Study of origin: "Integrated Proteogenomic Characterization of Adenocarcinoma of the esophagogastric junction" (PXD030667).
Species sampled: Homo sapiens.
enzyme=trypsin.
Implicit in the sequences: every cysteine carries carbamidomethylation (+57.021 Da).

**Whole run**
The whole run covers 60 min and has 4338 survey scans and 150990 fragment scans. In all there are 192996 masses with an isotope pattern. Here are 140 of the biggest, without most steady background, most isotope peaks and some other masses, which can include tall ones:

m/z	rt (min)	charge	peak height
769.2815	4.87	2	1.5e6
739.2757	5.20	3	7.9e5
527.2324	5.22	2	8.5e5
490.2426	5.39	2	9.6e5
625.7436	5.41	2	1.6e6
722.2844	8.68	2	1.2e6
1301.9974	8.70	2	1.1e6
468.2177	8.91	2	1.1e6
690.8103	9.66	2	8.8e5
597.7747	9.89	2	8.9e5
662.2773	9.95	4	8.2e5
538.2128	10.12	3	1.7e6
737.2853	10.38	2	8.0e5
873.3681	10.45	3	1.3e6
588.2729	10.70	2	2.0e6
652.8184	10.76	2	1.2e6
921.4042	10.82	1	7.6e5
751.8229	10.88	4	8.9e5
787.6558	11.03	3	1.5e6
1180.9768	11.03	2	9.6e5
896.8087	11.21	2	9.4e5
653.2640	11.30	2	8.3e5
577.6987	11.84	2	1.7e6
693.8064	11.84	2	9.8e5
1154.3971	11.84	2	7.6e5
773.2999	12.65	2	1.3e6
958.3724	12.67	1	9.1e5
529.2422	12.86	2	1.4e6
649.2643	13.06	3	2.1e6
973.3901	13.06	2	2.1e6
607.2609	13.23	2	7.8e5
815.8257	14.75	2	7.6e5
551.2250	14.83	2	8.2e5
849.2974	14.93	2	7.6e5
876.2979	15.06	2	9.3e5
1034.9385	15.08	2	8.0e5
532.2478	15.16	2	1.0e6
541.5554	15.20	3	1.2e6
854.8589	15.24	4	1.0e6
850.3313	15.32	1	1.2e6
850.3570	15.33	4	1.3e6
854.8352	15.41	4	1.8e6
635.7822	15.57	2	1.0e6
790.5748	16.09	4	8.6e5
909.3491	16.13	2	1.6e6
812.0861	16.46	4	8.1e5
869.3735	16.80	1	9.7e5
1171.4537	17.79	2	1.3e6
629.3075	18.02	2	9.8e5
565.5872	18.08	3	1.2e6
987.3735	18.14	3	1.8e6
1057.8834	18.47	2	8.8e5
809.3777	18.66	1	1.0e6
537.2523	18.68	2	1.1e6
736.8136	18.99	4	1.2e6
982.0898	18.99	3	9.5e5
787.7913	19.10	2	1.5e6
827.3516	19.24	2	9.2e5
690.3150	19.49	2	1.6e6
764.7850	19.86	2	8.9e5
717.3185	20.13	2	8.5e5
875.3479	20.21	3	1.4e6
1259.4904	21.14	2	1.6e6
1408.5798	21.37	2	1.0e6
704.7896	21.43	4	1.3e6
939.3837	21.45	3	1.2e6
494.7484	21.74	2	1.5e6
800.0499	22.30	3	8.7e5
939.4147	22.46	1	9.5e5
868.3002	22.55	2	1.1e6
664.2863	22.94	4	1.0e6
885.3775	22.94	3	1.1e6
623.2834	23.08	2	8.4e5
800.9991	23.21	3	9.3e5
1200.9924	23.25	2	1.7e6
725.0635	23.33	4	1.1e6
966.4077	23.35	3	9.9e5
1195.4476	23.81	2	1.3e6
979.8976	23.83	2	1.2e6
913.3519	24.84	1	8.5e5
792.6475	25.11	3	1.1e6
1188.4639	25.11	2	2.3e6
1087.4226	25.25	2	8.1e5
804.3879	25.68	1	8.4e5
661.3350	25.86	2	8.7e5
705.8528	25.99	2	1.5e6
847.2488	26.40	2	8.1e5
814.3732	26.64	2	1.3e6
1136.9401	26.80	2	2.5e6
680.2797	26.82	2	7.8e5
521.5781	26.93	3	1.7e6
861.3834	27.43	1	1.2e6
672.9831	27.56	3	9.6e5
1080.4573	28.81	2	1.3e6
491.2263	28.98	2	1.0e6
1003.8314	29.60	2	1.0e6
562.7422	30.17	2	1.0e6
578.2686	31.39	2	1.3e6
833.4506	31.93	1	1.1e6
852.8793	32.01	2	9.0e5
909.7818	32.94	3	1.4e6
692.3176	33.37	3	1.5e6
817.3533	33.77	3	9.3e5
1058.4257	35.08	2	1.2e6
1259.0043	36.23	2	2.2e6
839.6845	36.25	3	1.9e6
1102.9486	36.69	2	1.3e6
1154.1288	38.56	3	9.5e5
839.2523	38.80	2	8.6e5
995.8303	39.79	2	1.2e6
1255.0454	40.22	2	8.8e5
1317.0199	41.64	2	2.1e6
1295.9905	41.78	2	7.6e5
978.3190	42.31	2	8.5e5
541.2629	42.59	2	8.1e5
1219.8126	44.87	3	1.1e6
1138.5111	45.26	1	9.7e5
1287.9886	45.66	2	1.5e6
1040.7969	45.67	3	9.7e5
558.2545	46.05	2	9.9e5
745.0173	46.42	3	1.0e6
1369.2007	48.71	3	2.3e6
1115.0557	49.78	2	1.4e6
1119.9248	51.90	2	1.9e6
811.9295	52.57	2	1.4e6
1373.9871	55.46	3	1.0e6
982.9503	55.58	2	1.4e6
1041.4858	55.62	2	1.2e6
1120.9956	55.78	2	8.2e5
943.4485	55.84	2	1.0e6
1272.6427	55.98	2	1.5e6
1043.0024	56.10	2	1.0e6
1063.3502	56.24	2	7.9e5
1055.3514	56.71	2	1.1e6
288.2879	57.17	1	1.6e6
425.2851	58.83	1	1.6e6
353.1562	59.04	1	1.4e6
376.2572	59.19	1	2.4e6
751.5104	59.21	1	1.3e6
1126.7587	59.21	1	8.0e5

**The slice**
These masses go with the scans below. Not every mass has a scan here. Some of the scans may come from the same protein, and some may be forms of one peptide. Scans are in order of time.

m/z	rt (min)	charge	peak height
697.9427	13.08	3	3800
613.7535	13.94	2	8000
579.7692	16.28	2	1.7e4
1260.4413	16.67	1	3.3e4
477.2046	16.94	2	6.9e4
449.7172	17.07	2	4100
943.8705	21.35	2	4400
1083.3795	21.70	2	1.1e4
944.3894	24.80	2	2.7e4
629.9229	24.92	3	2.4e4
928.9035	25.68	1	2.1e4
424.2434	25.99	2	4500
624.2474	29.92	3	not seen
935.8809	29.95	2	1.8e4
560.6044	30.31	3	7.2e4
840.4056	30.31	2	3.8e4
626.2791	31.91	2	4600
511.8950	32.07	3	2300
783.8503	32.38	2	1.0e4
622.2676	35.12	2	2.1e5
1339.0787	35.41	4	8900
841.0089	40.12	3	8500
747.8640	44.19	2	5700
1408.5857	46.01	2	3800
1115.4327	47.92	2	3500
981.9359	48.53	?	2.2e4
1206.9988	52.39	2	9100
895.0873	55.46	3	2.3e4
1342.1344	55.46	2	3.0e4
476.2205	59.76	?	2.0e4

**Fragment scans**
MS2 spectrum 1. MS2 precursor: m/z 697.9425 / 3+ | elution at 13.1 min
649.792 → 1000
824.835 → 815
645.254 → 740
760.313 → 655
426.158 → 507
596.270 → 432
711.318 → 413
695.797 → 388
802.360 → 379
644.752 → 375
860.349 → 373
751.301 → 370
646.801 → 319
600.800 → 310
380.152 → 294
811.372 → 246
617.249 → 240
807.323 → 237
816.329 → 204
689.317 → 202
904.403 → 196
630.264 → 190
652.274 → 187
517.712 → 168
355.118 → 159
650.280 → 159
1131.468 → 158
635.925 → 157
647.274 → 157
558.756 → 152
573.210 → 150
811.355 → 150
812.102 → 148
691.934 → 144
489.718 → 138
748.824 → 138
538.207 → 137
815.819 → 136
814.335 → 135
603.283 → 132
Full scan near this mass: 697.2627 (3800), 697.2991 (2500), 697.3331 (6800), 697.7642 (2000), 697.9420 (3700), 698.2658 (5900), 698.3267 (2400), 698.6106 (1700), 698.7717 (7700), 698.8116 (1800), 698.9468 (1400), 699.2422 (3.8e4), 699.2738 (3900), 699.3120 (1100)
Annotation: 814.335 (y6), 1131.468 (y9 +DTT), 652.274 (y11++ +AT), 695.797 (y12++ +S), 760.313 (y13++ +E), 824.835 (y14++ +E), 860.349 (y15++ +A), 635.925 (y17+++ +GE), 573.210 (b6), 603.283 (y11-H3PO4++), 646.801 (y12-H3PO4++), 711.318 (y13-H3PO4++), 751.301 (y13-H2O++), 815.819 (y14-H2O++), 816.329 (y14-NH3++), 811.372 (y15-H3PO4++), 904.403 (y17-H3PO4++), 355.118 (b4-H2O), 426.158 (b5-H2O), 691.934 (parent-H2O+++)
Matches:
1. EGGEAEESATDTTS(ph)ETNKR, toss-up, 50%
2. EGGEAEESATDTTSET(ph)NKR, long shot, 25%
3. EGGEAEESATDTT(ph)SETNKR, long shot, 5%
Positional isomers that this scan does not fully resolve.
From: Phosphoprotein associated with glycosphingolipid-enriched microdomains 1 (PAG1, Q9NWQ8)

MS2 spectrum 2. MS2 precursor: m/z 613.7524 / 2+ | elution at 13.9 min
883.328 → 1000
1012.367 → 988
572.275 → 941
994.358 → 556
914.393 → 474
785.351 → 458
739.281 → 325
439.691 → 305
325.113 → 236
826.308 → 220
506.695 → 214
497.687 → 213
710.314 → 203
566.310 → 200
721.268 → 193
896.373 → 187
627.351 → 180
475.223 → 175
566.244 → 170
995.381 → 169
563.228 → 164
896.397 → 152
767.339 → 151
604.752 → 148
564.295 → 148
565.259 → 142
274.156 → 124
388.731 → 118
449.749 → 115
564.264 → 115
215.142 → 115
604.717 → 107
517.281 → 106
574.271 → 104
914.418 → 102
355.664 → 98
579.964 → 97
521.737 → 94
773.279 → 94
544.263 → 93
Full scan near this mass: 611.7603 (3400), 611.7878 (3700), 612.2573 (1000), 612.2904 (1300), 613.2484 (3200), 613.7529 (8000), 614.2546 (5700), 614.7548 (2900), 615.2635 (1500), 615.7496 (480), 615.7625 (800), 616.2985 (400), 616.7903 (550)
Annotation: 475.223 (y4), 572.275 (y5 +P), 739.281 (y6 +S(ph)), 826.308 (y7 +S), 883.328 (y8 +G), 1012.367 (y9 +E), 506.695 (y9++), 563.228 (y10++ +I), 215.142 (b2 +TI), 721.268 (y6-H2O), 785.351 (y8-H3PO4), 914.393 (y9-H3PO4), 994.358 (y9-H2O), 497.687 (y9-H2O++), 604.752 (parent-H2O++)
Matches:
1. TIEGSS(ph)PADNR, very likely, 95%
From: Phosphatidylinositol-3,5-bisphosphate 3-phosphatase MTMR6 (MTMR6, Q9Y217)

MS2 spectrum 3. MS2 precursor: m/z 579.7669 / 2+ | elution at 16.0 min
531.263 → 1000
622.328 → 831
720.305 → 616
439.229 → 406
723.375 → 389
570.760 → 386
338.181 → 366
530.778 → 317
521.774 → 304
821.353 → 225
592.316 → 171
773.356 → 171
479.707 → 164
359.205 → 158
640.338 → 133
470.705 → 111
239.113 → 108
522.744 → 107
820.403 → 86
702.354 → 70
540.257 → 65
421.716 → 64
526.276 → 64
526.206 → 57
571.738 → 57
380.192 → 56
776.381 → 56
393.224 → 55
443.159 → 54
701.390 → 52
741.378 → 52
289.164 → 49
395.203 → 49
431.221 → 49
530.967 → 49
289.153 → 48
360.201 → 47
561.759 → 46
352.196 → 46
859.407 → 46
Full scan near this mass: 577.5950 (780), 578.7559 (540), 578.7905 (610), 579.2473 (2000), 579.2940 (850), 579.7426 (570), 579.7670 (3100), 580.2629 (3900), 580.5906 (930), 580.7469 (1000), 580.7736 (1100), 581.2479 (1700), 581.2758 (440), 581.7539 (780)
Annotation: 359.205 (y3 +PSR), 526.206 (y4 +S(ph)), 720.305 (y6 +PP), 821.353 (y7 +T), 479.707 (y8++ +H), 338.181 (b3 +SLH), 439.229 (b4 +T), 622.328 (y6-H3PO4), 723.375 (y7-H3PO4), 470.705 (y8-H2O++), 702.354 (b7-H3PO4), 530.778 (parent-H3PO4++), 570.760 (parent-H2O++), 239.113 (HT internal), 352.196 (LHT internal)
Matches:
1. SLHTPPS(ph)PSR, near certain, 98%
From: CCR4-NOT transcription complex subunit 2 (CNOT2, Q9NZN8)

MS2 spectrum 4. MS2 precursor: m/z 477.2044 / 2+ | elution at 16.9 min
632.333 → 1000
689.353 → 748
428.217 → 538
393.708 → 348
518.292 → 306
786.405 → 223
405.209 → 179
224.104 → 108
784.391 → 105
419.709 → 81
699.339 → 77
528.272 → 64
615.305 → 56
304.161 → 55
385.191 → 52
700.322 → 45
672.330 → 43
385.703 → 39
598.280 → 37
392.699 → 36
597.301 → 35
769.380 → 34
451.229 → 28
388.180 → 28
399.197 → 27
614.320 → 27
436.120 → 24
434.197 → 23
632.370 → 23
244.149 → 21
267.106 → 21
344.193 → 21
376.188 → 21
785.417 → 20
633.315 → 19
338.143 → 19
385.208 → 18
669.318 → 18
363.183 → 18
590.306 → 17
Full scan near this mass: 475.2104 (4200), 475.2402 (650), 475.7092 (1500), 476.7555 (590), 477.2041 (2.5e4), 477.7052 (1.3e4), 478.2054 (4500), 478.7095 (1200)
Annotation: 304.161 (y2 +ER), 405.209 (y3 +T), 518.292 (y4 +L), 632.333 (y5 +N), 689.353 (y6 +G), 786.405 (y7 +P), 393.708 (y7++), 436.120 (b4), 388.180 (y3-NH3), 614.320 (y5-H2O), 615.305 (y5-NH3), 672.330 (y6-NH3), 769.380 (y7-NH3), 385.191 (y7-NH3++), 224.104 (b3-H3PO4), 338.143 (b4-H3PO4), 451.229 (b5-H3PO4), 428.217 (parent-H3PO4++)
Matches:
1. S(ph)PGNLTER, near certain, 99%
From: Sharpin (SHARPIN, Q9H0F6)

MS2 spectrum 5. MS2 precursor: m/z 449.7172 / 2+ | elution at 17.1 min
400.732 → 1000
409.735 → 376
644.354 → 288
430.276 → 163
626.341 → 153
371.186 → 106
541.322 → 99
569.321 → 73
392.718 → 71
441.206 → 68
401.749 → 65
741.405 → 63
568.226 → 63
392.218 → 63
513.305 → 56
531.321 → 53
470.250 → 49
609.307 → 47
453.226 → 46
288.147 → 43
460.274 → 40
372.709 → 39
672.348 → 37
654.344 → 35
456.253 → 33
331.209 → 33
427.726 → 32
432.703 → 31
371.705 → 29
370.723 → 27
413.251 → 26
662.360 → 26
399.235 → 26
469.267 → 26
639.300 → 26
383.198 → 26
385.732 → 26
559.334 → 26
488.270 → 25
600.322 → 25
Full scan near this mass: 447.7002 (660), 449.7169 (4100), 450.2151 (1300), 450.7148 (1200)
Annotation: 331.209 (y3 +VGR), 430.276 (y4 +V), 288.147 (b2 +RM), 568.226 (b4 +T(ph)V), 413.251 (y4-NH3), 513.305 (y5-H3PO4), 644.354 (y6-H3PO4), 371.186 (b3-H3PO4), 470.250 (b4-H3PO4), 569.321 (b5-H3PO4), 626.341 (b6-H3PO4), 400.732 (parent-H3PO4++), 441.206 (parent-NH3++)
Matches:
1. RMT(ph)VVGR, near certain, 99%
From: FAS-associated factor 2 (FAF2, Q96CS3)

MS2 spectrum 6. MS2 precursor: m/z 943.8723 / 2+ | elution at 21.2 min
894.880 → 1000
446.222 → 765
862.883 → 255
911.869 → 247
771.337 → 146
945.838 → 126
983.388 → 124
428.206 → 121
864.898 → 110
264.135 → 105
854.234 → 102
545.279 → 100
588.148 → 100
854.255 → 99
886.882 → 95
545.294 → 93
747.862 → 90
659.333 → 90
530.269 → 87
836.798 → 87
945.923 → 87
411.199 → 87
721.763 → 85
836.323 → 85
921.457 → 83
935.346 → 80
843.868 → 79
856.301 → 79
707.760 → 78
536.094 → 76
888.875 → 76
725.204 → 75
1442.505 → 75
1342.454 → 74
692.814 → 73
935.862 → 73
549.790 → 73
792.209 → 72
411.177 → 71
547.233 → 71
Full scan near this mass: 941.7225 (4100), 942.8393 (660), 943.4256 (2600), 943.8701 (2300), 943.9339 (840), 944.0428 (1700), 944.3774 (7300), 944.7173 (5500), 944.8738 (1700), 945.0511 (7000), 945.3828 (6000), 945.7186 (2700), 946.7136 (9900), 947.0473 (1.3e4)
Annotation: 446.222 (y4), 545.294 (y5 +V), 659.333 (y6 +N), 588.148 (b5), 725.204 (b6 +H), 854.255 (b7 +E), 1342.454 (b11), 428.206 (y4-H2O), 983.388 (b9-H3PO4), 894.880 (parent-H3PO4++), 911.869 (parent-CH4SO++), 935.346 (parent-NH3++)
Matches:
1. (pyro)-QHS(ph)GDHENLM(ox)NVPSDK, very likely, 90%
From: Phosphoprotein associated with glycosphingolipid-enriched microdomains 1 (PAG1, Q9NWQ8)

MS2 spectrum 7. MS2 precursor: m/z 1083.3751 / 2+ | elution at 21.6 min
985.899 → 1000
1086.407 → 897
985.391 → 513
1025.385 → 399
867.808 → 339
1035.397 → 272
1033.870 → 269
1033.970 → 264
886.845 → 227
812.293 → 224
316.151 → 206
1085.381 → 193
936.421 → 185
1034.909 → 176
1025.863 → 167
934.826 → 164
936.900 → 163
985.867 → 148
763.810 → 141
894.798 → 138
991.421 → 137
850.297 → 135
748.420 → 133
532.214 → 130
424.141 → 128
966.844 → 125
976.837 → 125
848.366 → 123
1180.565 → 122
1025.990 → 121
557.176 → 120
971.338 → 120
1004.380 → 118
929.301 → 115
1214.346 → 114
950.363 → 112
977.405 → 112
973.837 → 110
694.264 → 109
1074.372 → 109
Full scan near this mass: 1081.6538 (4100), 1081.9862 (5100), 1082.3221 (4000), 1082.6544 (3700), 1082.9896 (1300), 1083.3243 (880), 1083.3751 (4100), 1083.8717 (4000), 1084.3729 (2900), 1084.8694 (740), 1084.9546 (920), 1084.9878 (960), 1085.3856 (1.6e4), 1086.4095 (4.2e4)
Annotation: 316.151 (b3 +VTD), 812.293 (y13-H3PO4++), 1074.372 (parent-H2O++)
Matches:
1. VTDENS(ph)ES(ph)DS(ph)DTEEKLK, long shot, 15%
2. VTDENS(ph)ESDS(ph)DT(ph)EEKLK, long shot, 10%
3. VTDENSES(ph)DS(ph)DT(ph)EEKLK, long shot, 10%
4. VTDENS(ph)ES(ph)DSDT(ph)EEKLK, long shot, 5%
Positional isomers that this scan does not fully resolve.
From: DENN domain-containing protein 2A (DENND2A, Q9ULE3), if the peptide is right

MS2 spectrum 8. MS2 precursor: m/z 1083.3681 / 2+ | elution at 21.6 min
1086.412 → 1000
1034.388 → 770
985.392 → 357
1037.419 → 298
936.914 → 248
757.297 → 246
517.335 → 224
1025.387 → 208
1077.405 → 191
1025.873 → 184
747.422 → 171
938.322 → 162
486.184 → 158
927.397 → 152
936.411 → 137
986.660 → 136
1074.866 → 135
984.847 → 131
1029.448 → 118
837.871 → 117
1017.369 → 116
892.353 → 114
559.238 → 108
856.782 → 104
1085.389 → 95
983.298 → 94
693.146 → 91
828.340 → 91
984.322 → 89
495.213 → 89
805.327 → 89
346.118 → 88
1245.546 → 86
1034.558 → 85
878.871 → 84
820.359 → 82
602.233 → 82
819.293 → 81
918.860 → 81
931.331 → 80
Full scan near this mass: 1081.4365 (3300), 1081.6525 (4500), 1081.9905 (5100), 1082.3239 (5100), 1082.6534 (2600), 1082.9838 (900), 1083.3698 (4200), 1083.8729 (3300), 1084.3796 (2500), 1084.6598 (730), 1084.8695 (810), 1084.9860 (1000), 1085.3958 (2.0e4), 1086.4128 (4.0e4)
Annotation: 517.335 (y4), 747.422 (y6 +TE), 1029.448 (y8 +S(ph)D), 559.238 (b5), 984.847 (y16-H3PO4++), 757.297 (b7-H3PO4), 1034.388 (parent-H3PO4++), 1074.866 (parent-NH3++)
Matches:
1. VTDENS(ph)ES(ph)DS(ph)DTEEKLK, likely, 70%
2. VT(ph)DENSES(ph)DS(ph)DTEEKLK, long shot, 10%
Positional isomers that this scan does not fully resolve.
From: DENN domain-containing protein 2A (DENND2A, Q9ULE3), if the peptide is right

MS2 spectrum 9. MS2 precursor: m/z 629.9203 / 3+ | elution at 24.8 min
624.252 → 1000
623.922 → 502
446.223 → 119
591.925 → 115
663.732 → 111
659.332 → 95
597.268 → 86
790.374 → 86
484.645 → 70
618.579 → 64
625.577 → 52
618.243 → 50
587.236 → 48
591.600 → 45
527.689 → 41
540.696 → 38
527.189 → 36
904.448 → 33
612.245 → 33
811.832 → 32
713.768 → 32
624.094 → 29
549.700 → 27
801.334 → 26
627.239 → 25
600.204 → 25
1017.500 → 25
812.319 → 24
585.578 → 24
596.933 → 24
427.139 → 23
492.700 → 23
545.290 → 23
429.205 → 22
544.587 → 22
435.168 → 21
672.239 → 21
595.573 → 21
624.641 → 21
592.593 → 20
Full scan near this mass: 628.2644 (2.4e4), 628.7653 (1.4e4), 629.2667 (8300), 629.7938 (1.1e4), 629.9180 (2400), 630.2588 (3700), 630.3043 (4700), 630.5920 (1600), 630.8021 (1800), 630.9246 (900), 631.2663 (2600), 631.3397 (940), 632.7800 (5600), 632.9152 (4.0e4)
Compared with scan 6, this peptide measures about 1.01 Da heavier. Shared peaks include scan 6's y4, y5 and y6.
Annotation: 446.223 (y4), 545.290 (y5 +V), 659.332 (y6 +N), 790.374 (y7 +M), 1017.500 (y9 +NL), 811.832 (y14++), 587.236 (y15+++ +H), 549.700 (b9++), 672.239 (b11++ +MN), 484.645 (b8-NH3++), 540.696 (b9-H2O++), 663.732 (b11-NH3++), 597.268 (parent-H3PO4+++), 623.922 (parent-H2O+++), 624.252 (parent-NH3+++)
Matches:
1. QHS(ph)GDHENLMNVPSDK, very likely, 90%
From: Phosphoprotein associated with glycosphingolipid-enriched microdomains 1 (PAG1, Q9NWQ8)

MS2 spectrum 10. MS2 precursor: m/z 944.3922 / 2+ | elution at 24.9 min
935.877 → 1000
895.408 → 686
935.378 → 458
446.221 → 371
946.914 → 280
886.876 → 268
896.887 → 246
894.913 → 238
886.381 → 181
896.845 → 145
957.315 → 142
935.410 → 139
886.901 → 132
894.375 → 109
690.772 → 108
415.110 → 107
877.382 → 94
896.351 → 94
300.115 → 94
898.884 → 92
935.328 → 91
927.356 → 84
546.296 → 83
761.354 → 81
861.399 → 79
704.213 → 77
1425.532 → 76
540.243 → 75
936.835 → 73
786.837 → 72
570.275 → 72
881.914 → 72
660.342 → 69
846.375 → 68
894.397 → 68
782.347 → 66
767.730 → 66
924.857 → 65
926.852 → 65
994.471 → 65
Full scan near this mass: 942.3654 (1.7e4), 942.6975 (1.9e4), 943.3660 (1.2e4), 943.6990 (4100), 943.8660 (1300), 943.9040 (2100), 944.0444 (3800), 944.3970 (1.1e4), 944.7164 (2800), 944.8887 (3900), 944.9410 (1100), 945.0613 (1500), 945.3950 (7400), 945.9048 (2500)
Annotation: 446.221 (y4), 415.110 (b3-H2O), 1425.532 (b12-NH3), 895.408 (parent-H3PO4++), 935.378 (parent-H2O++), 935.877 (parent-NH3++)
Matches:
1. QHS(ph)GDHENLMNVPSDK, toss-up, 60%
From: Phosphoprotein associated with glycosphingolipid-enriched microdomains 1 (PAG1, Q9NWQ8), if the peptide is right

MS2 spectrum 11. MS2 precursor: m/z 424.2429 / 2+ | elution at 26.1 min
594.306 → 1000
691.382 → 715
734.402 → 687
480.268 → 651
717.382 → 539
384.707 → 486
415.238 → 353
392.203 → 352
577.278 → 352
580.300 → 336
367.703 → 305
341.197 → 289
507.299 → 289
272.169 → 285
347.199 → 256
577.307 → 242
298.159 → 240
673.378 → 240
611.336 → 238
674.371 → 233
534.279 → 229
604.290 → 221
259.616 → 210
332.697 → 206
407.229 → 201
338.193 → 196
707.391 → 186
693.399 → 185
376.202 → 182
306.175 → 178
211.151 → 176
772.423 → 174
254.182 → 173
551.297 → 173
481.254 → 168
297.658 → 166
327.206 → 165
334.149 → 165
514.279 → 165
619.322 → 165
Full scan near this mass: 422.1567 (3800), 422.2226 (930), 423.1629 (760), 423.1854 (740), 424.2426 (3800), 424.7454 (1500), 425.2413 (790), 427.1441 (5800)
Annotation: -
Matches: unknown

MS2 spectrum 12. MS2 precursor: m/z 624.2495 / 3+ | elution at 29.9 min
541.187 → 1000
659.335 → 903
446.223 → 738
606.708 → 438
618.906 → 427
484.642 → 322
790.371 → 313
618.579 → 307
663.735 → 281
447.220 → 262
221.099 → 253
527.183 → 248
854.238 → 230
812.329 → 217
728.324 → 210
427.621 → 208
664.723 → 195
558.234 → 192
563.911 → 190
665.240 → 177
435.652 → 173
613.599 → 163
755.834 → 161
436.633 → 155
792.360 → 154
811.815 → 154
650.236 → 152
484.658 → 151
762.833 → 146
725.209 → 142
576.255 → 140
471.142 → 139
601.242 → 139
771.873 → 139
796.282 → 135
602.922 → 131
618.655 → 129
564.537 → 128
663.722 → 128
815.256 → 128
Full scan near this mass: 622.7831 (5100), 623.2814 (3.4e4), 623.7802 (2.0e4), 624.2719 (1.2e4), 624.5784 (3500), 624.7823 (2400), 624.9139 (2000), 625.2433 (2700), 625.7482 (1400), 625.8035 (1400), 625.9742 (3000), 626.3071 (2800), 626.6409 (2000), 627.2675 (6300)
Compared with scan 6, this peptide measures about 16.00 Da lighter. Recurring here: scan 6's b6, b7, y4 and y6.
Annotation: 446.223 (y4), 659.335 (y6 +NV), 790.371 (y7 +M), 728.324 (y13++), 811.815 (y14++ +S(ph)), 725.209 (b6), 854.238 (b7 +E), 427.621 (b7++), 484.642 (b8++ +N), 541.187 (b9++ +L), 606.708 (b10++ +M), 663.735 (b11++ +N), 762.833 (y14-H3PO4++), 435.652 (b8-H3PO4++), 221.099 (a2), 618.579 (parent-NH3+++)
Matches:
1. (pyro)-QHS(ph)GDHENLMNVPSDK, near certain, 99%
From: Phosphoprotein associated with glycosphingolipid-enriched microdomains 1 (PAG1, Q9NWQ8)

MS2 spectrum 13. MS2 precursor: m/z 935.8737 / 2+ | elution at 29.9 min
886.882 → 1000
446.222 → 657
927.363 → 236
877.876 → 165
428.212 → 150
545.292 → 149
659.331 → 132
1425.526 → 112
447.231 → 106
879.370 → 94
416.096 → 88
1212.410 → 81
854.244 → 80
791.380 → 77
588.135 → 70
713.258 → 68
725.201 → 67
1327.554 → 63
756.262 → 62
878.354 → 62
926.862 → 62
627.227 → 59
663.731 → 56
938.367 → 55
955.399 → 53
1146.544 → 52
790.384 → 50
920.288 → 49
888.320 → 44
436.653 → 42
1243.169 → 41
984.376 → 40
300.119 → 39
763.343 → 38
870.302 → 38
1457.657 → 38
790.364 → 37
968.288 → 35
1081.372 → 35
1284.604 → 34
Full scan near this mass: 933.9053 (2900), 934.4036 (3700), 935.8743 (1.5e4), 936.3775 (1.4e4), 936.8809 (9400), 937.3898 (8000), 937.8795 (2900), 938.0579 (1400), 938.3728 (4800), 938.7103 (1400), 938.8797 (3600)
Same neutral mass as scan 12, in a different charge state and at about the same time. The peaks in common include that scan's b6, b7, b11++, y4 and y6.
Annotation: 446.222 (y4), 545.292 (y5 +V), 659.331 (y6 +N), 1146.544 (y10), 416.096 (b3 +(pyro)-QHS(ph)), 725.201 (b6 +GDH), 854.244 (b7 +E), 968.288 (b8 +N), 1081.372 (b9 +L), 1212.410 (b10 +M), 663.731 (b11++ +N), 1425.526 (b12 +V), 713.258 (b12++), 428.212 (y4-H2O), 627.227 (b6-H3PO4), 756.262 (b7-H3PO4), 870.302 (b8-H3PO4), 1327.554 (b12-H3PO4), 886.882 (parent-H3PO4++), 926.862 (parent-H2O++), 927.363 (parent-NH3++), 300.119 (PSD internal)
Matches:
1. (pyro)-QHS(ph)GDHENLMNVPSDK, near certain, 99%
From: Phosphoprotein associated with glycosphingolipid-enriched microdomains 1 (PAG1, Q9NWQ8)

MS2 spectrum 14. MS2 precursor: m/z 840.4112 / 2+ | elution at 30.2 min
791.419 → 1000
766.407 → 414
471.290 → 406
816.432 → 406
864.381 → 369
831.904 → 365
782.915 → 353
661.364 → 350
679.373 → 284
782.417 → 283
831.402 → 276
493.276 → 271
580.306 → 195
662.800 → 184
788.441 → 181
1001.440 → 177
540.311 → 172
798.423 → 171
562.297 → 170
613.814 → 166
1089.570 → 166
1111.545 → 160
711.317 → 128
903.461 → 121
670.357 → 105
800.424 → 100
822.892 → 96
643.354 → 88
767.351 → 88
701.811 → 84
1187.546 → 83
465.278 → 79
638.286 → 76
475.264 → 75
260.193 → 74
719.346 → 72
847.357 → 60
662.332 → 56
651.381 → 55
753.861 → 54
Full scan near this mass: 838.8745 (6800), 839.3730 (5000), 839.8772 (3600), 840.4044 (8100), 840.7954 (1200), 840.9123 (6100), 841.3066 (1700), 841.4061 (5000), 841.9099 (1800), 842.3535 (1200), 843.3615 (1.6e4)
Annotation: 260.193 (y2 +LK), 471.290 (y4 +PN), 638.286 (y5 +S(ph)), 864.381 (y7 +PE), 1001.440 (y8 +H), 1187.546 (y10 +SV), 662.800 (y11++ +H), 719.346 (y12++ +L), 493.276 (b4), 580.306 (b5 +S), 679.373 (b6 +V), 816.432 (b7 +H), 767.351 (b13++), 540.311 (y5-H3PO4), 766.407 (y7-H3PO4), 847.357 (y7-NH3), 903.461 (y8-H3PO4), 1089.570 (y10-H3PO4), 613.814 (y11-H3PO4++), 670.357 (y12-H3PO4++), 475.264 (b4-H2O), 562.297 (b5-H2O), 661.364 (b6-H2O), 798.423 (b7-H2O), 1111.545 (b10-H3PO4), 701.811 (b12-H2O++), 465.278 (a4), 651.381 (a6), 788.441 (a7), 791.419 (parent-H3PO4++), 831.402 (parent-H2O++), 831.904 (parent-NH3++)
Matches:
1. ELLHSVHPES(ph)PNLK, near certain, 99%
From: Phosphatidylinositol-3,5-bisphosphate 3-phosphatase MTMR6 (MTMR6, Q9Y217)

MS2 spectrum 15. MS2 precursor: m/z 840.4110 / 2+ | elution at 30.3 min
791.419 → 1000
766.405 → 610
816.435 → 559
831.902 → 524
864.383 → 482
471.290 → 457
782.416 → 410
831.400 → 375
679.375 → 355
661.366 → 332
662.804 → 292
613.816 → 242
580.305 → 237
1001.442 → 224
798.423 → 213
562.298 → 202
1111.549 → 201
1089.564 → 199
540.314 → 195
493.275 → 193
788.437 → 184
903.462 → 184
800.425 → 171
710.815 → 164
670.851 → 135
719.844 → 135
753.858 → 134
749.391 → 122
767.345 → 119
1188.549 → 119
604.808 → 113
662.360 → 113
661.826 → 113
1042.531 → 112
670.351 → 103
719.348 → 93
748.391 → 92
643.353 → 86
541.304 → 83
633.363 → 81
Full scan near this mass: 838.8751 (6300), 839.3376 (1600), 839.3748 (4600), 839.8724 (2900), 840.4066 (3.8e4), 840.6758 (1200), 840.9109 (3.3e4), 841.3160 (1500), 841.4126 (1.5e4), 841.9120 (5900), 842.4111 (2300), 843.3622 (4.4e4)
The same precursor as scan 14 and at about the same time. Recurring here: that scan's b5, b6, b7, y4, y7, y8, y11++ and y12++.
Annotation: 471.290 (y4), 864.383 (y7 +PES(ph)), 1001.442 (y8 +H), 662.804 (y11++ +HSV), 719.348 (y12++ +L), 493.275 (b4), 580.305 (b5 +S), 679.375 (b6 +V), 816.435 (b7 +H), 1042.531 (b9 +PE), 710.815 (b12++ +S(ph)PN), 540.314 (y5-H3PO4), 766.405 (y7-H3PO4), 903.462 (y8-H3PO4), 1089.564 (y10-H3PO4), 613.816 (y11-H3PO4++), 670.351 (y12-H3PO4++), 562.298 (b5-H2O), 661.366 (b6-H2O), 798.423 (b7-H2O), 1111.549 (b10-H3PO4), 604.808 (b11-H3PO4++), 661.826 (b12-H3PO4++), 788.437 (a7), 791.419 (parent-H3PO4++), 831.400 (parent-H2O++), 831.902 (parent-NH3++), 670.851 (y12-H3PO4++ isotope), 719.844 (y12++ isotope)
Matches:
1. ELLHSVHPES(ph)PNLK, near certain, 99%
From: Phosphatidylinositol-3,5-bisphosphate 3-phosphatase MTMR6 (MTMR6, Q9Y217)

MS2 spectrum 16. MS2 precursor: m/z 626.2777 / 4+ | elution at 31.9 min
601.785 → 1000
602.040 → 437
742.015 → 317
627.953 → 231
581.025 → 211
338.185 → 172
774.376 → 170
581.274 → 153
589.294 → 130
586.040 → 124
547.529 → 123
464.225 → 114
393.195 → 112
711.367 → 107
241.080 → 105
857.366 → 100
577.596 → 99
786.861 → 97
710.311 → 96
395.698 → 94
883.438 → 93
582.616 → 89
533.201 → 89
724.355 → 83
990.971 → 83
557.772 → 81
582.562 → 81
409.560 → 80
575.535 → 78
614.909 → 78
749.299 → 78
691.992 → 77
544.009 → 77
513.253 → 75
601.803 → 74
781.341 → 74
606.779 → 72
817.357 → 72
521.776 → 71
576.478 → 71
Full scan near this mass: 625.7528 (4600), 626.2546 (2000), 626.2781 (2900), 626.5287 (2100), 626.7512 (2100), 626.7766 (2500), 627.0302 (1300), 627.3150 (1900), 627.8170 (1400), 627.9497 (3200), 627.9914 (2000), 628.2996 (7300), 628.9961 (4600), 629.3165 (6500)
Annotation: 338.185 (y6++), 395.698 (y7++ +D), 464.225 (y8++ +H), 589.294 (y10++ +HL), 393.195 (y10+++), 774.376 (y13++ +EQL), 742.015 (y19+++), 581.025 (y20++++ +P), 857.366 (b8-H3PO4), 601.785 (parent-H3PO4++++), 581.274 (y20++++ isotope), 602.040 (parent-H3PO4++++ isotope)
Matches:
1. T(ph)PPFSESEEQLHLHDAGM(ox)KPR, toss-up, 60%
2. TPPFS(ph)ESEEQLHLHDAGM(ox)KPR, long shot, 15%
3. TPPFSES(ph)EEQLHLHDAGM(ox)KPR, long shot, 10%
Positional isomers that this scan does not fully resolve.
From: Isoform 2 of Coiled-coil domain-containing protein 50 (CCDC50, Q8IVM0-2)

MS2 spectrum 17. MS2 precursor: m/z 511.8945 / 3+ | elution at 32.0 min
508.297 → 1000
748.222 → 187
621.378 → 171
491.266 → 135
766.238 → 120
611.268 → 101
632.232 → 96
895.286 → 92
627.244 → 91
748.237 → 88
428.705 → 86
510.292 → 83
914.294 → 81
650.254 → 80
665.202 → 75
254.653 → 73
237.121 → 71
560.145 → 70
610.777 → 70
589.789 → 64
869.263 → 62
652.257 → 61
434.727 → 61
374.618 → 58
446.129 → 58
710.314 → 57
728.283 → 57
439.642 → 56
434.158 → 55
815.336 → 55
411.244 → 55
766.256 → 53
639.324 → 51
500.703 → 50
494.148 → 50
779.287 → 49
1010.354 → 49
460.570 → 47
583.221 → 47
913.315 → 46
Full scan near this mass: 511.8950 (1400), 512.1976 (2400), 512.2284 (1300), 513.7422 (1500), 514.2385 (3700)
Annotation: 411.244 (y3 +HVR), 508.297 (y4 +P), 254.653 (y4++), 621.378 (y5 +L), 665.202 (b6), 766.238 (b7 +T), 913.315 (b8 +F), 491.266 (y4-NH3), 748.237 (b7-H2O), 374.618 (b7-H2O++), 815.336 (b8-H3PO4), 895.286 (b8-H2O)
Matches:
1. STS(ph)HGDTFLPHVR, toss-up, 50%
2. ST(ph)SHGDTFLPHVR, long shot, 20%
3. S(ph)TSHGDTFLPHVR, long shot, 20%
Positional isomers that this scan does not fully resolve.
From: FERM domain-containing protein 5 (FRMD5, Q7Z6J6)

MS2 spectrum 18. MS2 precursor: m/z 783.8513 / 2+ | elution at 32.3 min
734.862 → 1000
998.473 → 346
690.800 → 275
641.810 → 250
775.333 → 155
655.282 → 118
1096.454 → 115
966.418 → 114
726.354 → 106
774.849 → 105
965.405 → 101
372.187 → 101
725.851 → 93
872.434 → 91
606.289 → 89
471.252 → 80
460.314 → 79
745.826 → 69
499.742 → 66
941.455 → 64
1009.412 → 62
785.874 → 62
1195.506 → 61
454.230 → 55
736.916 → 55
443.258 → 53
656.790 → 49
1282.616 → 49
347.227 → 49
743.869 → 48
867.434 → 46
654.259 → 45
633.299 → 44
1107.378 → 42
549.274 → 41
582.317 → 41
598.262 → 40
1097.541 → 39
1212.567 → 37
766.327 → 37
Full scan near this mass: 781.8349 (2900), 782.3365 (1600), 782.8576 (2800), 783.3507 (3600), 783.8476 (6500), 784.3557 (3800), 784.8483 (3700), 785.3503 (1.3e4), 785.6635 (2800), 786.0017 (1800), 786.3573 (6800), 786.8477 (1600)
Annotation: -
Matches: unknown

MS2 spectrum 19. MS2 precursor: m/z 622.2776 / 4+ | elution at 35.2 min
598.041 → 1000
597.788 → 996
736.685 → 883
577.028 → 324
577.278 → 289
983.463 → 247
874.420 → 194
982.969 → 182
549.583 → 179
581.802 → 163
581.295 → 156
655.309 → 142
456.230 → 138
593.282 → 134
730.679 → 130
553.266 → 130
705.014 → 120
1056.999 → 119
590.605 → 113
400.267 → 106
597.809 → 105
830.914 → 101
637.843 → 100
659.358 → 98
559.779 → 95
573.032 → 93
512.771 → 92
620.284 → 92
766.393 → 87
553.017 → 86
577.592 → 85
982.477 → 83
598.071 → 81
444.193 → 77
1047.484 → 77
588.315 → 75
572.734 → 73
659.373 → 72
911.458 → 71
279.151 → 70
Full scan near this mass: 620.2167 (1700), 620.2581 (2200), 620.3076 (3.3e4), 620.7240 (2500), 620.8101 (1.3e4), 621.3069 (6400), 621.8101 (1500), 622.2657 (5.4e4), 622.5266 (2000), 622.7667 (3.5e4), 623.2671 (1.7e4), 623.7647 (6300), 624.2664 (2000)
Annotation: 400.267 (y3 +KPR), 659.373 (y6 +AGM), 911.458 (y8 +HD), 456.230 (y8++), 512.771 (y9++ +L), 581.295 (y10++ +H), 637.843 (y11++ +L), 766.393 (y13++ +EQ), 830.914 (y14++ +E), 874.420 (y15++ +S), 982.477 (y17++ +SE), 655.309 (y17+++), 736.685 (y19+++ +PF), 577.028 (y20++++ +P), 1047.484 (y18-NH3++), 597.788 (parent-H3PO4++++), 577.278 (y20++++ isotope), 581.802 (y10++ isotope), 598.041 (parent-H3PO4++++ isotope)
Matches:
1. T(ph)PPFSESEEQLHLHDAGMKPR, very likely, 85%
2. TPPFS(ph)ESEEQLHLHDAGMKPR, long shot, 10%
Positional isomers that this scan does not fully resolve.
From: Isoform 2 of Coiled-coil domain-containing protein 50 (CCDC50, Q8IVM0-2)

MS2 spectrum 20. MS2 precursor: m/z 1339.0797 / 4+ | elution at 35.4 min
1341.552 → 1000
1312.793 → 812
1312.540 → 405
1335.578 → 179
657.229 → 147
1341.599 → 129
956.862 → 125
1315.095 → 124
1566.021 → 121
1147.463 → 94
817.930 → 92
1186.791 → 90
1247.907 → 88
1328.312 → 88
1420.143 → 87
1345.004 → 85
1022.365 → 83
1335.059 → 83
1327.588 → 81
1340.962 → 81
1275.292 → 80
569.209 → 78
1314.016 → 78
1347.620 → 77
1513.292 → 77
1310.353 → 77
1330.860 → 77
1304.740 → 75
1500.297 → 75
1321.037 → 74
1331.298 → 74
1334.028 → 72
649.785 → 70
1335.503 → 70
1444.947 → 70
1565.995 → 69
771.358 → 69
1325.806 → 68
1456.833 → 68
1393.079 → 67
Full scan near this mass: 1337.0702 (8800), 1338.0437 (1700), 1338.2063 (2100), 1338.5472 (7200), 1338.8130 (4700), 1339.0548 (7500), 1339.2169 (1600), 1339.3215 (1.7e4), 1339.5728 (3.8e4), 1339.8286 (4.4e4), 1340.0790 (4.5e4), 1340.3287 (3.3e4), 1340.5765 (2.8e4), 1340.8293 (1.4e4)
Annotation: -
Matches: unassigned

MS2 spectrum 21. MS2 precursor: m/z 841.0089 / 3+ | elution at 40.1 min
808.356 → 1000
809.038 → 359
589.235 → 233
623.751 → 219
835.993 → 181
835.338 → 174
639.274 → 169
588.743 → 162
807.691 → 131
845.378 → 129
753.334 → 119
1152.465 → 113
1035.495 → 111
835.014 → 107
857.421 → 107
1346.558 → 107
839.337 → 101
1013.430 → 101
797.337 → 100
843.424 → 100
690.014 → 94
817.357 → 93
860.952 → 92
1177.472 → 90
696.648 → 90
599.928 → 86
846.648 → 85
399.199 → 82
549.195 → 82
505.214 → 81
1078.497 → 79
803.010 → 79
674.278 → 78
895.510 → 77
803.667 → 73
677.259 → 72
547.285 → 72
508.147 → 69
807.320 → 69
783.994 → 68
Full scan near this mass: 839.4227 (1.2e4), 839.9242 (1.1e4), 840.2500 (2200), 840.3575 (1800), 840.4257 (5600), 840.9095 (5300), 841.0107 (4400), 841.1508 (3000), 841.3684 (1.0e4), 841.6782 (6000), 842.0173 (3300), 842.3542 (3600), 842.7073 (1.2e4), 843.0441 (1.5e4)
Annotation: 399.199 (y6++), 588.743 (y9++ +PS(ph)D), 817.357 (y13++), 623.751 (b11++), 1078.497 (y9-H3PO4), 808.356 (parent-H3PO4+++), 835.014 (parent-H2O+++), 835.338 (parent-NH3+++)
Matches:
1. (pyro)-QHSGDHENLMNVPS(ph)DKEMFSR, toss-up, 40%
2. (pyro)-QHSGDHENLMNVPSDKEMFS(ph)R, long shot, 15%
Positional isomers that this scan does not fully resolve.
From: Phosphoprotein associated with glycosphingolipid-enriched microdomains 1 (PAG1, Q9NWQ8), if the peptide is right

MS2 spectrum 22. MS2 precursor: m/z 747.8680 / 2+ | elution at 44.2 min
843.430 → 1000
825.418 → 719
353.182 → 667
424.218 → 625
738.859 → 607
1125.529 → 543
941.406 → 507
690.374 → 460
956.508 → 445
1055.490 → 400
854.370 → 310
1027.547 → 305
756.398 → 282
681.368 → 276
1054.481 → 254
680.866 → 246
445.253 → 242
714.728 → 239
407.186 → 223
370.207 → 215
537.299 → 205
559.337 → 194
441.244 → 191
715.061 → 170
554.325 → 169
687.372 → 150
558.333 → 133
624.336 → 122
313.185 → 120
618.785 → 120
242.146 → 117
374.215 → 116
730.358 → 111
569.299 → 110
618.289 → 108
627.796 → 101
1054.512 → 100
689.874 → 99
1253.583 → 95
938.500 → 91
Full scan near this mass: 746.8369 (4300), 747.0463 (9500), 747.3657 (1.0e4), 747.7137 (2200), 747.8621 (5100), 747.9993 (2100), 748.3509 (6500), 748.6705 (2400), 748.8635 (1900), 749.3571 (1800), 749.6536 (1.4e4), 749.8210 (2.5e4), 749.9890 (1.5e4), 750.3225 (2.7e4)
Annotation: 374.215 (y3 +QAR), 445.253 (y4 +A), 558.333 (y5 +L), 687.372 (y6 +E), 854.370 (y7 +S(ph)), 941.406 (y8 +S), 1054.481 (y9 +L), 1125.529 (y10 +A), 1253.583 (y11 +Q), 242.146 (b2 +QL), 370.207 (b3 +Q), 441.244 (b4 +A), 554.325 (b5 +L), 756.398 (y7-H3PO4), 843.430 (y8-H3PO4), 956.508 (y9-H3PO4), 1027.547 (y10-H3PO4), 618.289 (y11-H2O++), 618.785 (y11-NH3++), 353.182 (b3-NH3), 424.218 (b4-NH3), 537.299 (b5-NH3), 624.336 (b6-NH3), 738.859 (parent-H2O++), 313.185 (LQA internal)
Matches:
1. QLQALSS(ph)ELAQAR, near certain, 99%
From: Radixin (RDX, P35241)

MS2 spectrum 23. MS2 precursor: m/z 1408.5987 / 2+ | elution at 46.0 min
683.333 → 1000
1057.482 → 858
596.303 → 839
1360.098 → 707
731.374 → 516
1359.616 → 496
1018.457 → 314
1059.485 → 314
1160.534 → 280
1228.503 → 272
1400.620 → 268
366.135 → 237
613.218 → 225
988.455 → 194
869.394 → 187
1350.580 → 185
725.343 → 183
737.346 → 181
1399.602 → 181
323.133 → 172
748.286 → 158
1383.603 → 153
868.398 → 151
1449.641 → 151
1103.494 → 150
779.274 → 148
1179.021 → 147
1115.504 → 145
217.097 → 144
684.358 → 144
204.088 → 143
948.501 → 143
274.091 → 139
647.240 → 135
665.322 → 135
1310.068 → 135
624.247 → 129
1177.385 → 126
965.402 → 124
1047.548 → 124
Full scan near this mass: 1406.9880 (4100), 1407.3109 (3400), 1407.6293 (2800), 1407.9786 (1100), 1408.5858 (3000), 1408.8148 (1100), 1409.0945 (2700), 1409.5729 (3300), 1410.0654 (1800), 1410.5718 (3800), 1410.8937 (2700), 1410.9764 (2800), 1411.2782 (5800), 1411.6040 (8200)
Annotation: 596.303 (y5), 683.333 (y6 +S), 869.394 (y8 +AD), 1103.494 (y10 +SF), 1160.534 (y11 +G), 1449.641 (y14 +STT), 731.374 (b6), 988.455 (b8 +PC), 665.322 (y6-H2O), 1310.068 (y24-H3PO4++), 1057.482 (b9-H3PO4), 965.402 (b17-H2O++), 1179.021 (b22-H3PO4++), 1359.616 (parent-H3PO4++), 1399.602 (parent-H2O++)
Matches:
1. VFDVNRPCS(ph)PDSTTGSFADSFSSQK, very likely, 90%
From: Teashirt homolog 2 (TSHZ2, Q9NRE2)

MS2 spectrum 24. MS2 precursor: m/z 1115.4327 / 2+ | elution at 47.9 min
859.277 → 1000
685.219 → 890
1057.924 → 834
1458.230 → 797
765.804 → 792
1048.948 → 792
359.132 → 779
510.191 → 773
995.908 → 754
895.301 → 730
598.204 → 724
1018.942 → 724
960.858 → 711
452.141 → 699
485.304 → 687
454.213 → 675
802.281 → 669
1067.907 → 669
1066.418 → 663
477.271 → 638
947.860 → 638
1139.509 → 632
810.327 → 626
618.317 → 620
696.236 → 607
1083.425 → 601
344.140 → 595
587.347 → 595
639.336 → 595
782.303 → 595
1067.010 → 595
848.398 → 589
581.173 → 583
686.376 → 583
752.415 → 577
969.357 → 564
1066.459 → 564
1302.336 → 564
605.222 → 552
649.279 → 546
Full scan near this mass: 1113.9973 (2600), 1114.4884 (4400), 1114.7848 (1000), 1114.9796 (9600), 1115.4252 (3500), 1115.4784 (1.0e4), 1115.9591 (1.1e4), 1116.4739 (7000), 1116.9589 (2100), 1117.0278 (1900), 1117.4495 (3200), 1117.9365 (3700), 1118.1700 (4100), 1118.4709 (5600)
Annotation: 639.336 (y5), 752.415 (y6 +L), 1057.924 (y17++), 1139.509 (y9-NH3), 1066.459 (parent-H3PO4++)
Matches:
1. DSSS(ph)QENM(ox)VEDCLYETVK, long shot, 30%
2. DSS(ph)SQENM(ox)VEDCLYETVK, long shot, 15%
3. DS(ph)SSQENM(ox)VEDCLYETVK, long shot, 10%
Positional isomers that this scan does not fully resolve.
From: Phosphoprotein associated with glycosphingolipid-enriched microdomains 1 (PAG1, Q9NWQ8), if the peptide is right

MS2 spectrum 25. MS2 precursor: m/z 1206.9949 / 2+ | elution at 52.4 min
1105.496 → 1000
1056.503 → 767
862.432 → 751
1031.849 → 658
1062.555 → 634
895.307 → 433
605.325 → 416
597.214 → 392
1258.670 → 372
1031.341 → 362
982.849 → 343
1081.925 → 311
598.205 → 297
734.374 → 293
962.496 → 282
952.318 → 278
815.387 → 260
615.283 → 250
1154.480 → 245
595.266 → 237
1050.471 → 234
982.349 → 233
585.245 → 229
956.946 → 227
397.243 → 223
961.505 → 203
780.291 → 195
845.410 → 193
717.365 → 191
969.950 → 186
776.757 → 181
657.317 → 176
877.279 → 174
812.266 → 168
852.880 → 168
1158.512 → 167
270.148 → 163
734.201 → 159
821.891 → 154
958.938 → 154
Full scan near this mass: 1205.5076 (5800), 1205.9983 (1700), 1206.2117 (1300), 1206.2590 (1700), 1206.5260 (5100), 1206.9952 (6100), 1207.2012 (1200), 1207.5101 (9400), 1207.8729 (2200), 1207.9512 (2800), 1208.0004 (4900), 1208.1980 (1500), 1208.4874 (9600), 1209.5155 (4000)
Annotation: -
Matches: unidentified

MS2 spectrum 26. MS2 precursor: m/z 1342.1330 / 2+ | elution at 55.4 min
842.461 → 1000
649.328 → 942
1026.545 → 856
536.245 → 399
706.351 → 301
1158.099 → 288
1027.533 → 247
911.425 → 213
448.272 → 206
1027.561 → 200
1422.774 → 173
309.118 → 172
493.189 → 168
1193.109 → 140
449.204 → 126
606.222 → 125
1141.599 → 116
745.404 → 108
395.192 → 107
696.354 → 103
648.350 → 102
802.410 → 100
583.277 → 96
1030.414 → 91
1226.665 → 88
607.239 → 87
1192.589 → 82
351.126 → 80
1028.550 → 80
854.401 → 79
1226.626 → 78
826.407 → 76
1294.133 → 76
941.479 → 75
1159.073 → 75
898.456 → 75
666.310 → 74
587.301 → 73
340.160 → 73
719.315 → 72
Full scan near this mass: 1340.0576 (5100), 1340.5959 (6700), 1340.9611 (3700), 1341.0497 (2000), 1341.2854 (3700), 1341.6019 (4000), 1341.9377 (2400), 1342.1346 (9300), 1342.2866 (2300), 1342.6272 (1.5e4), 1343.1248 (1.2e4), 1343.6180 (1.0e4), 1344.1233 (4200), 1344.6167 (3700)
Annotation: 448.272 (y4), 648.350 (y6 +EA), 745.404 (y7 +P), 842.461 (y8 +P), 1026.545 (y10 +PS), 1226.665 (y12 +SL), 1422.774 (y14 +PV), 1158.099 (y23++), 1030.414 (b10), 1192.589 (y24-H2O++), 1193.109 (y24-NH3++), 536.245 (b6-H3PO4), 649.328 (b7-H3PO4), 706.351 (b8-H3PO4), 395.192 (PPEA internal)
Matches:
1. S(ph)NSPPALGPEACPVSLPSPPEASTLK, toss-up, 50%
2. SNS(ph)PPALGPEACPVSLPSPPEASTLK, toss-up, 40%
Positional isomers that this scan does not fully resolve.
From: Sharpin (SHARPIN, Q9H0F6)

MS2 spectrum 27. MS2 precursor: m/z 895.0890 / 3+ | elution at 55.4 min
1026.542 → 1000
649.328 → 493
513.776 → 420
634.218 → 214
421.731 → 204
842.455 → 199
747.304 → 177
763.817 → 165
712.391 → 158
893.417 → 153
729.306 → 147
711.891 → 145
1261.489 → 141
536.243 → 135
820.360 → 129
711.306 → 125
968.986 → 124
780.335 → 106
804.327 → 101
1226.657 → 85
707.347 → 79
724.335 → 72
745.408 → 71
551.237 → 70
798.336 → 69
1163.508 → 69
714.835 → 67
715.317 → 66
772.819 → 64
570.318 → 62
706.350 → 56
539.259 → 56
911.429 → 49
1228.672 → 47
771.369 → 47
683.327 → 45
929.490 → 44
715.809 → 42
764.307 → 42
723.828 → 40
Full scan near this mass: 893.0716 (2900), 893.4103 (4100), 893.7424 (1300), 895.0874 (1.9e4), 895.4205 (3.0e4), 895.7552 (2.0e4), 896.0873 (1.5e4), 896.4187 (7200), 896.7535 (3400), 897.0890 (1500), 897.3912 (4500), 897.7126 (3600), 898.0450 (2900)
Annotation: 745.408 (y7), 842.455 (y8 +P), 421.731 (y8++), 929.490 (y9 +S), 1026.542 (y10 +P), 513.776 (y10++), 570.318 (y11++ +L), 1226.657 (y12 +S), 711.891 (y14++ +PV), 968.986 (y19++), 634.218 (b6), 747.304 (b7 +L), 804.327 (b8 +G), 1261.489 (b12), 536.243 (b6-H3PO4), 649.328 (b7-H3PO4), 706.350 (b8-H3PO4), 1163.508 (b12-H3PO4), 712.391 (y14++ isotope)
Matches:
1. SNS(ph)PPALGPEACPVSLPSPPEASTLK, likely, 65%
2. S(ph)NSPPALGPEACPVSLPSPPEASTLK, long shot, 20%
Positional isomers that this scan does not fully resolve.
From: Sharpin (SHARPIN, Q9H0F6)

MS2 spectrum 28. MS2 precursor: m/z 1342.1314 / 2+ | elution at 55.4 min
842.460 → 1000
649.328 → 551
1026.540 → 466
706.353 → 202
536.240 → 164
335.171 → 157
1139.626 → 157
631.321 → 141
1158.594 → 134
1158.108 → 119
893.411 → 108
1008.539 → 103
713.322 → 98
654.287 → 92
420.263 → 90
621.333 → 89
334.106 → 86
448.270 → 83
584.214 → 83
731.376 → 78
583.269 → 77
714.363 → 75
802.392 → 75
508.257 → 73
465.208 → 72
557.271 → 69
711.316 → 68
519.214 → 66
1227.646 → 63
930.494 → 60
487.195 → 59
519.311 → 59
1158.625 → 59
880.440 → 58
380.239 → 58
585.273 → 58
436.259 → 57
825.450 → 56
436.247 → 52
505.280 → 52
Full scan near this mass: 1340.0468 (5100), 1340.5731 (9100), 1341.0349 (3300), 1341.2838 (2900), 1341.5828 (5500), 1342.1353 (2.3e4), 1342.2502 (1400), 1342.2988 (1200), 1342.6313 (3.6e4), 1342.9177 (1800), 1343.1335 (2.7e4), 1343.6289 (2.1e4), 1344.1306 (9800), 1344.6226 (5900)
Annotation: 448.270 (y4), 519.311 (y5 +A), 842.460 (y8 +PPE), 1026.540 (y10 +PS), 1139.626 (y11 +L), 1158.108 (y23++), 631.321 (y6-NH3), 1008.539 (y10-H2O), 465.208 (b5-H3PO4), 536.240 (b6-H3PO4), 649.328 (b7-H3PO4), 706.353 (b8-H3PO4), 583.269 (PPEAST internal), 654.287 (PEACPV internal)
Matches:
1. S(ph)NSPPALGPEACPVSLPSPPEASTLK, toss-up, 55%
2. SNS(ph)PPALGPEACPVSLPSPPEASTLK, long shot, 35%
Positional isomers that this scan does not fully resolve.
From: Sharpin (SHARPIN, Q9H0F6)

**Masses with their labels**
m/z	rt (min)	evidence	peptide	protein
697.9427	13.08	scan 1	EGGEAEESATDTTS(ph)ETNKR (site uncertain)	PAG1
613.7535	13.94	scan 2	TIEGSS(ph)PADNR	MTMR6
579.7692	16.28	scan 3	SLHTPPS(ph)PSR	CNOT2
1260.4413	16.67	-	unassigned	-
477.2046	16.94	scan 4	S(ph)PGNLTER	SHARPIN
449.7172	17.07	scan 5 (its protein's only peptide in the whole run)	RMT(ph)VVGR	FAF2 (rests on one peptide)
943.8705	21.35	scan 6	(pyro)-QHS(ph)GDHENLM(ox)NVPSDK	PAG1
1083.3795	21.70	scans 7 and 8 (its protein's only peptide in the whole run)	VTDENS(ph)ES(ph)DS(ph)DTEEKLK (uncertain)	DENND2A, if the peptide is right (rests on one peptide)
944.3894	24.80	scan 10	QHS(ph)GDHENLMNVPSDK (uncertain)	PAG1, if the peptide is right
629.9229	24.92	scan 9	QHS(ph)GDHENLMNVPSDK	PAG1
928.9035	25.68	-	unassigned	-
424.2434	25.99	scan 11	unassigned	-
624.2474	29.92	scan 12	(pyro)-QHS(ph)GDHENLMNVPSDK	PAG1
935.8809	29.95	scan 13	(pyro)-QHS(ph)GDHENLMNVPSDK	PAG1
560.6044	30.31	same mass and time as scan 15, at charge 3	ELLHSVHPES(ph)PNLK	MTMR6
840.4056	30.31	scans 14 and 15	ELLHSVHPES(ph)PNLK	MTMR6
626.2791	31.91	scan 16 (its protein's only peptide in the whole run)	T(ph)PPFSESEEQLHLHDAGM(ox)KPR (site uncertain)	CCDC50 (rests on one peptide)
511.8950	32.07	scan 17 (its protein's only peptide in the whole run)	STS(ph)HGDTFLPHVR (site uncertain)	FRMD5 (rests on one peptide)
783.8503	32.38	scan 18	unassigned	-
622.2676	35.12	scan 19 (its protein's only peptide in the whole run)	T(ph)PPFSESEEQLHLHDAGMKPR (site uncertain)	CCDC50 (rests on one peptide)
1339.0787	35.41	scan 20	unassigned	-
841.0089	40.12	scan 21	(pyro)-QHSGDHENLMNVPS(ph)DKEMFSR (only a guess)	PAG1, if the peptide is right
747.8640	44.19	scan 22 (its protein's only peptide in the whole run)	QLQALSS(ph)ELAQAR	RDX (rests on one peptide)
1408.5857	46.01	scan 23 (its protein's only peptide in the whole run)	VFDVNRPCS(ph)PDSTTGSFADSFSSQK	TSHZ2 (rests on one peptide)
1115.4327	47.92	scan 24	DSSS(ph)QENM(ox)VEDCLYETVK (only a guess)	PAG1, if the peptide is right
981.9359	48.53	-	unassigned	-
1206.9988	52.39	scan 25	unassigned	-
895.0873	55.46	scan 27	SNS(ph)PPALGPEACPVSLPSPPEASTLK (site uncertain)	SHARPIN
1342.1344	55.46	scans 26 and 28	S(ph)NSPPALGPEACPVSLPSPPEASTLK (site uncertain)	SHARPIN
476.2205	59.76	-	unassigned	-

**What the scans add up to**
- Scans 1, 6, 9, 12 and 13: 2 peptides of Phosphoprotein associated with glycosphingolipid-enriched microdomains 1 (PAG1, Q9NWQ8). These scans cover residues 48-63 and 275-293 of its 432 residues. Scans 10, 21 and 24 may belong here too.
- Scans 2, 14 and 15: 2 peptides of Phosphatidylinositol-3,5-bisphosphate 3-phosphatase MTMR6 (MTMR6, Q9Y217). These scans cover residues 552-565 and 584-594 of its 621 residues.
- Scans 4, 26, 27 and 28: 2 peptides of Sharpin (SHARPIN, Q9H0F6). These scans cover residues 129-154 and 165-172 of its 387 residues.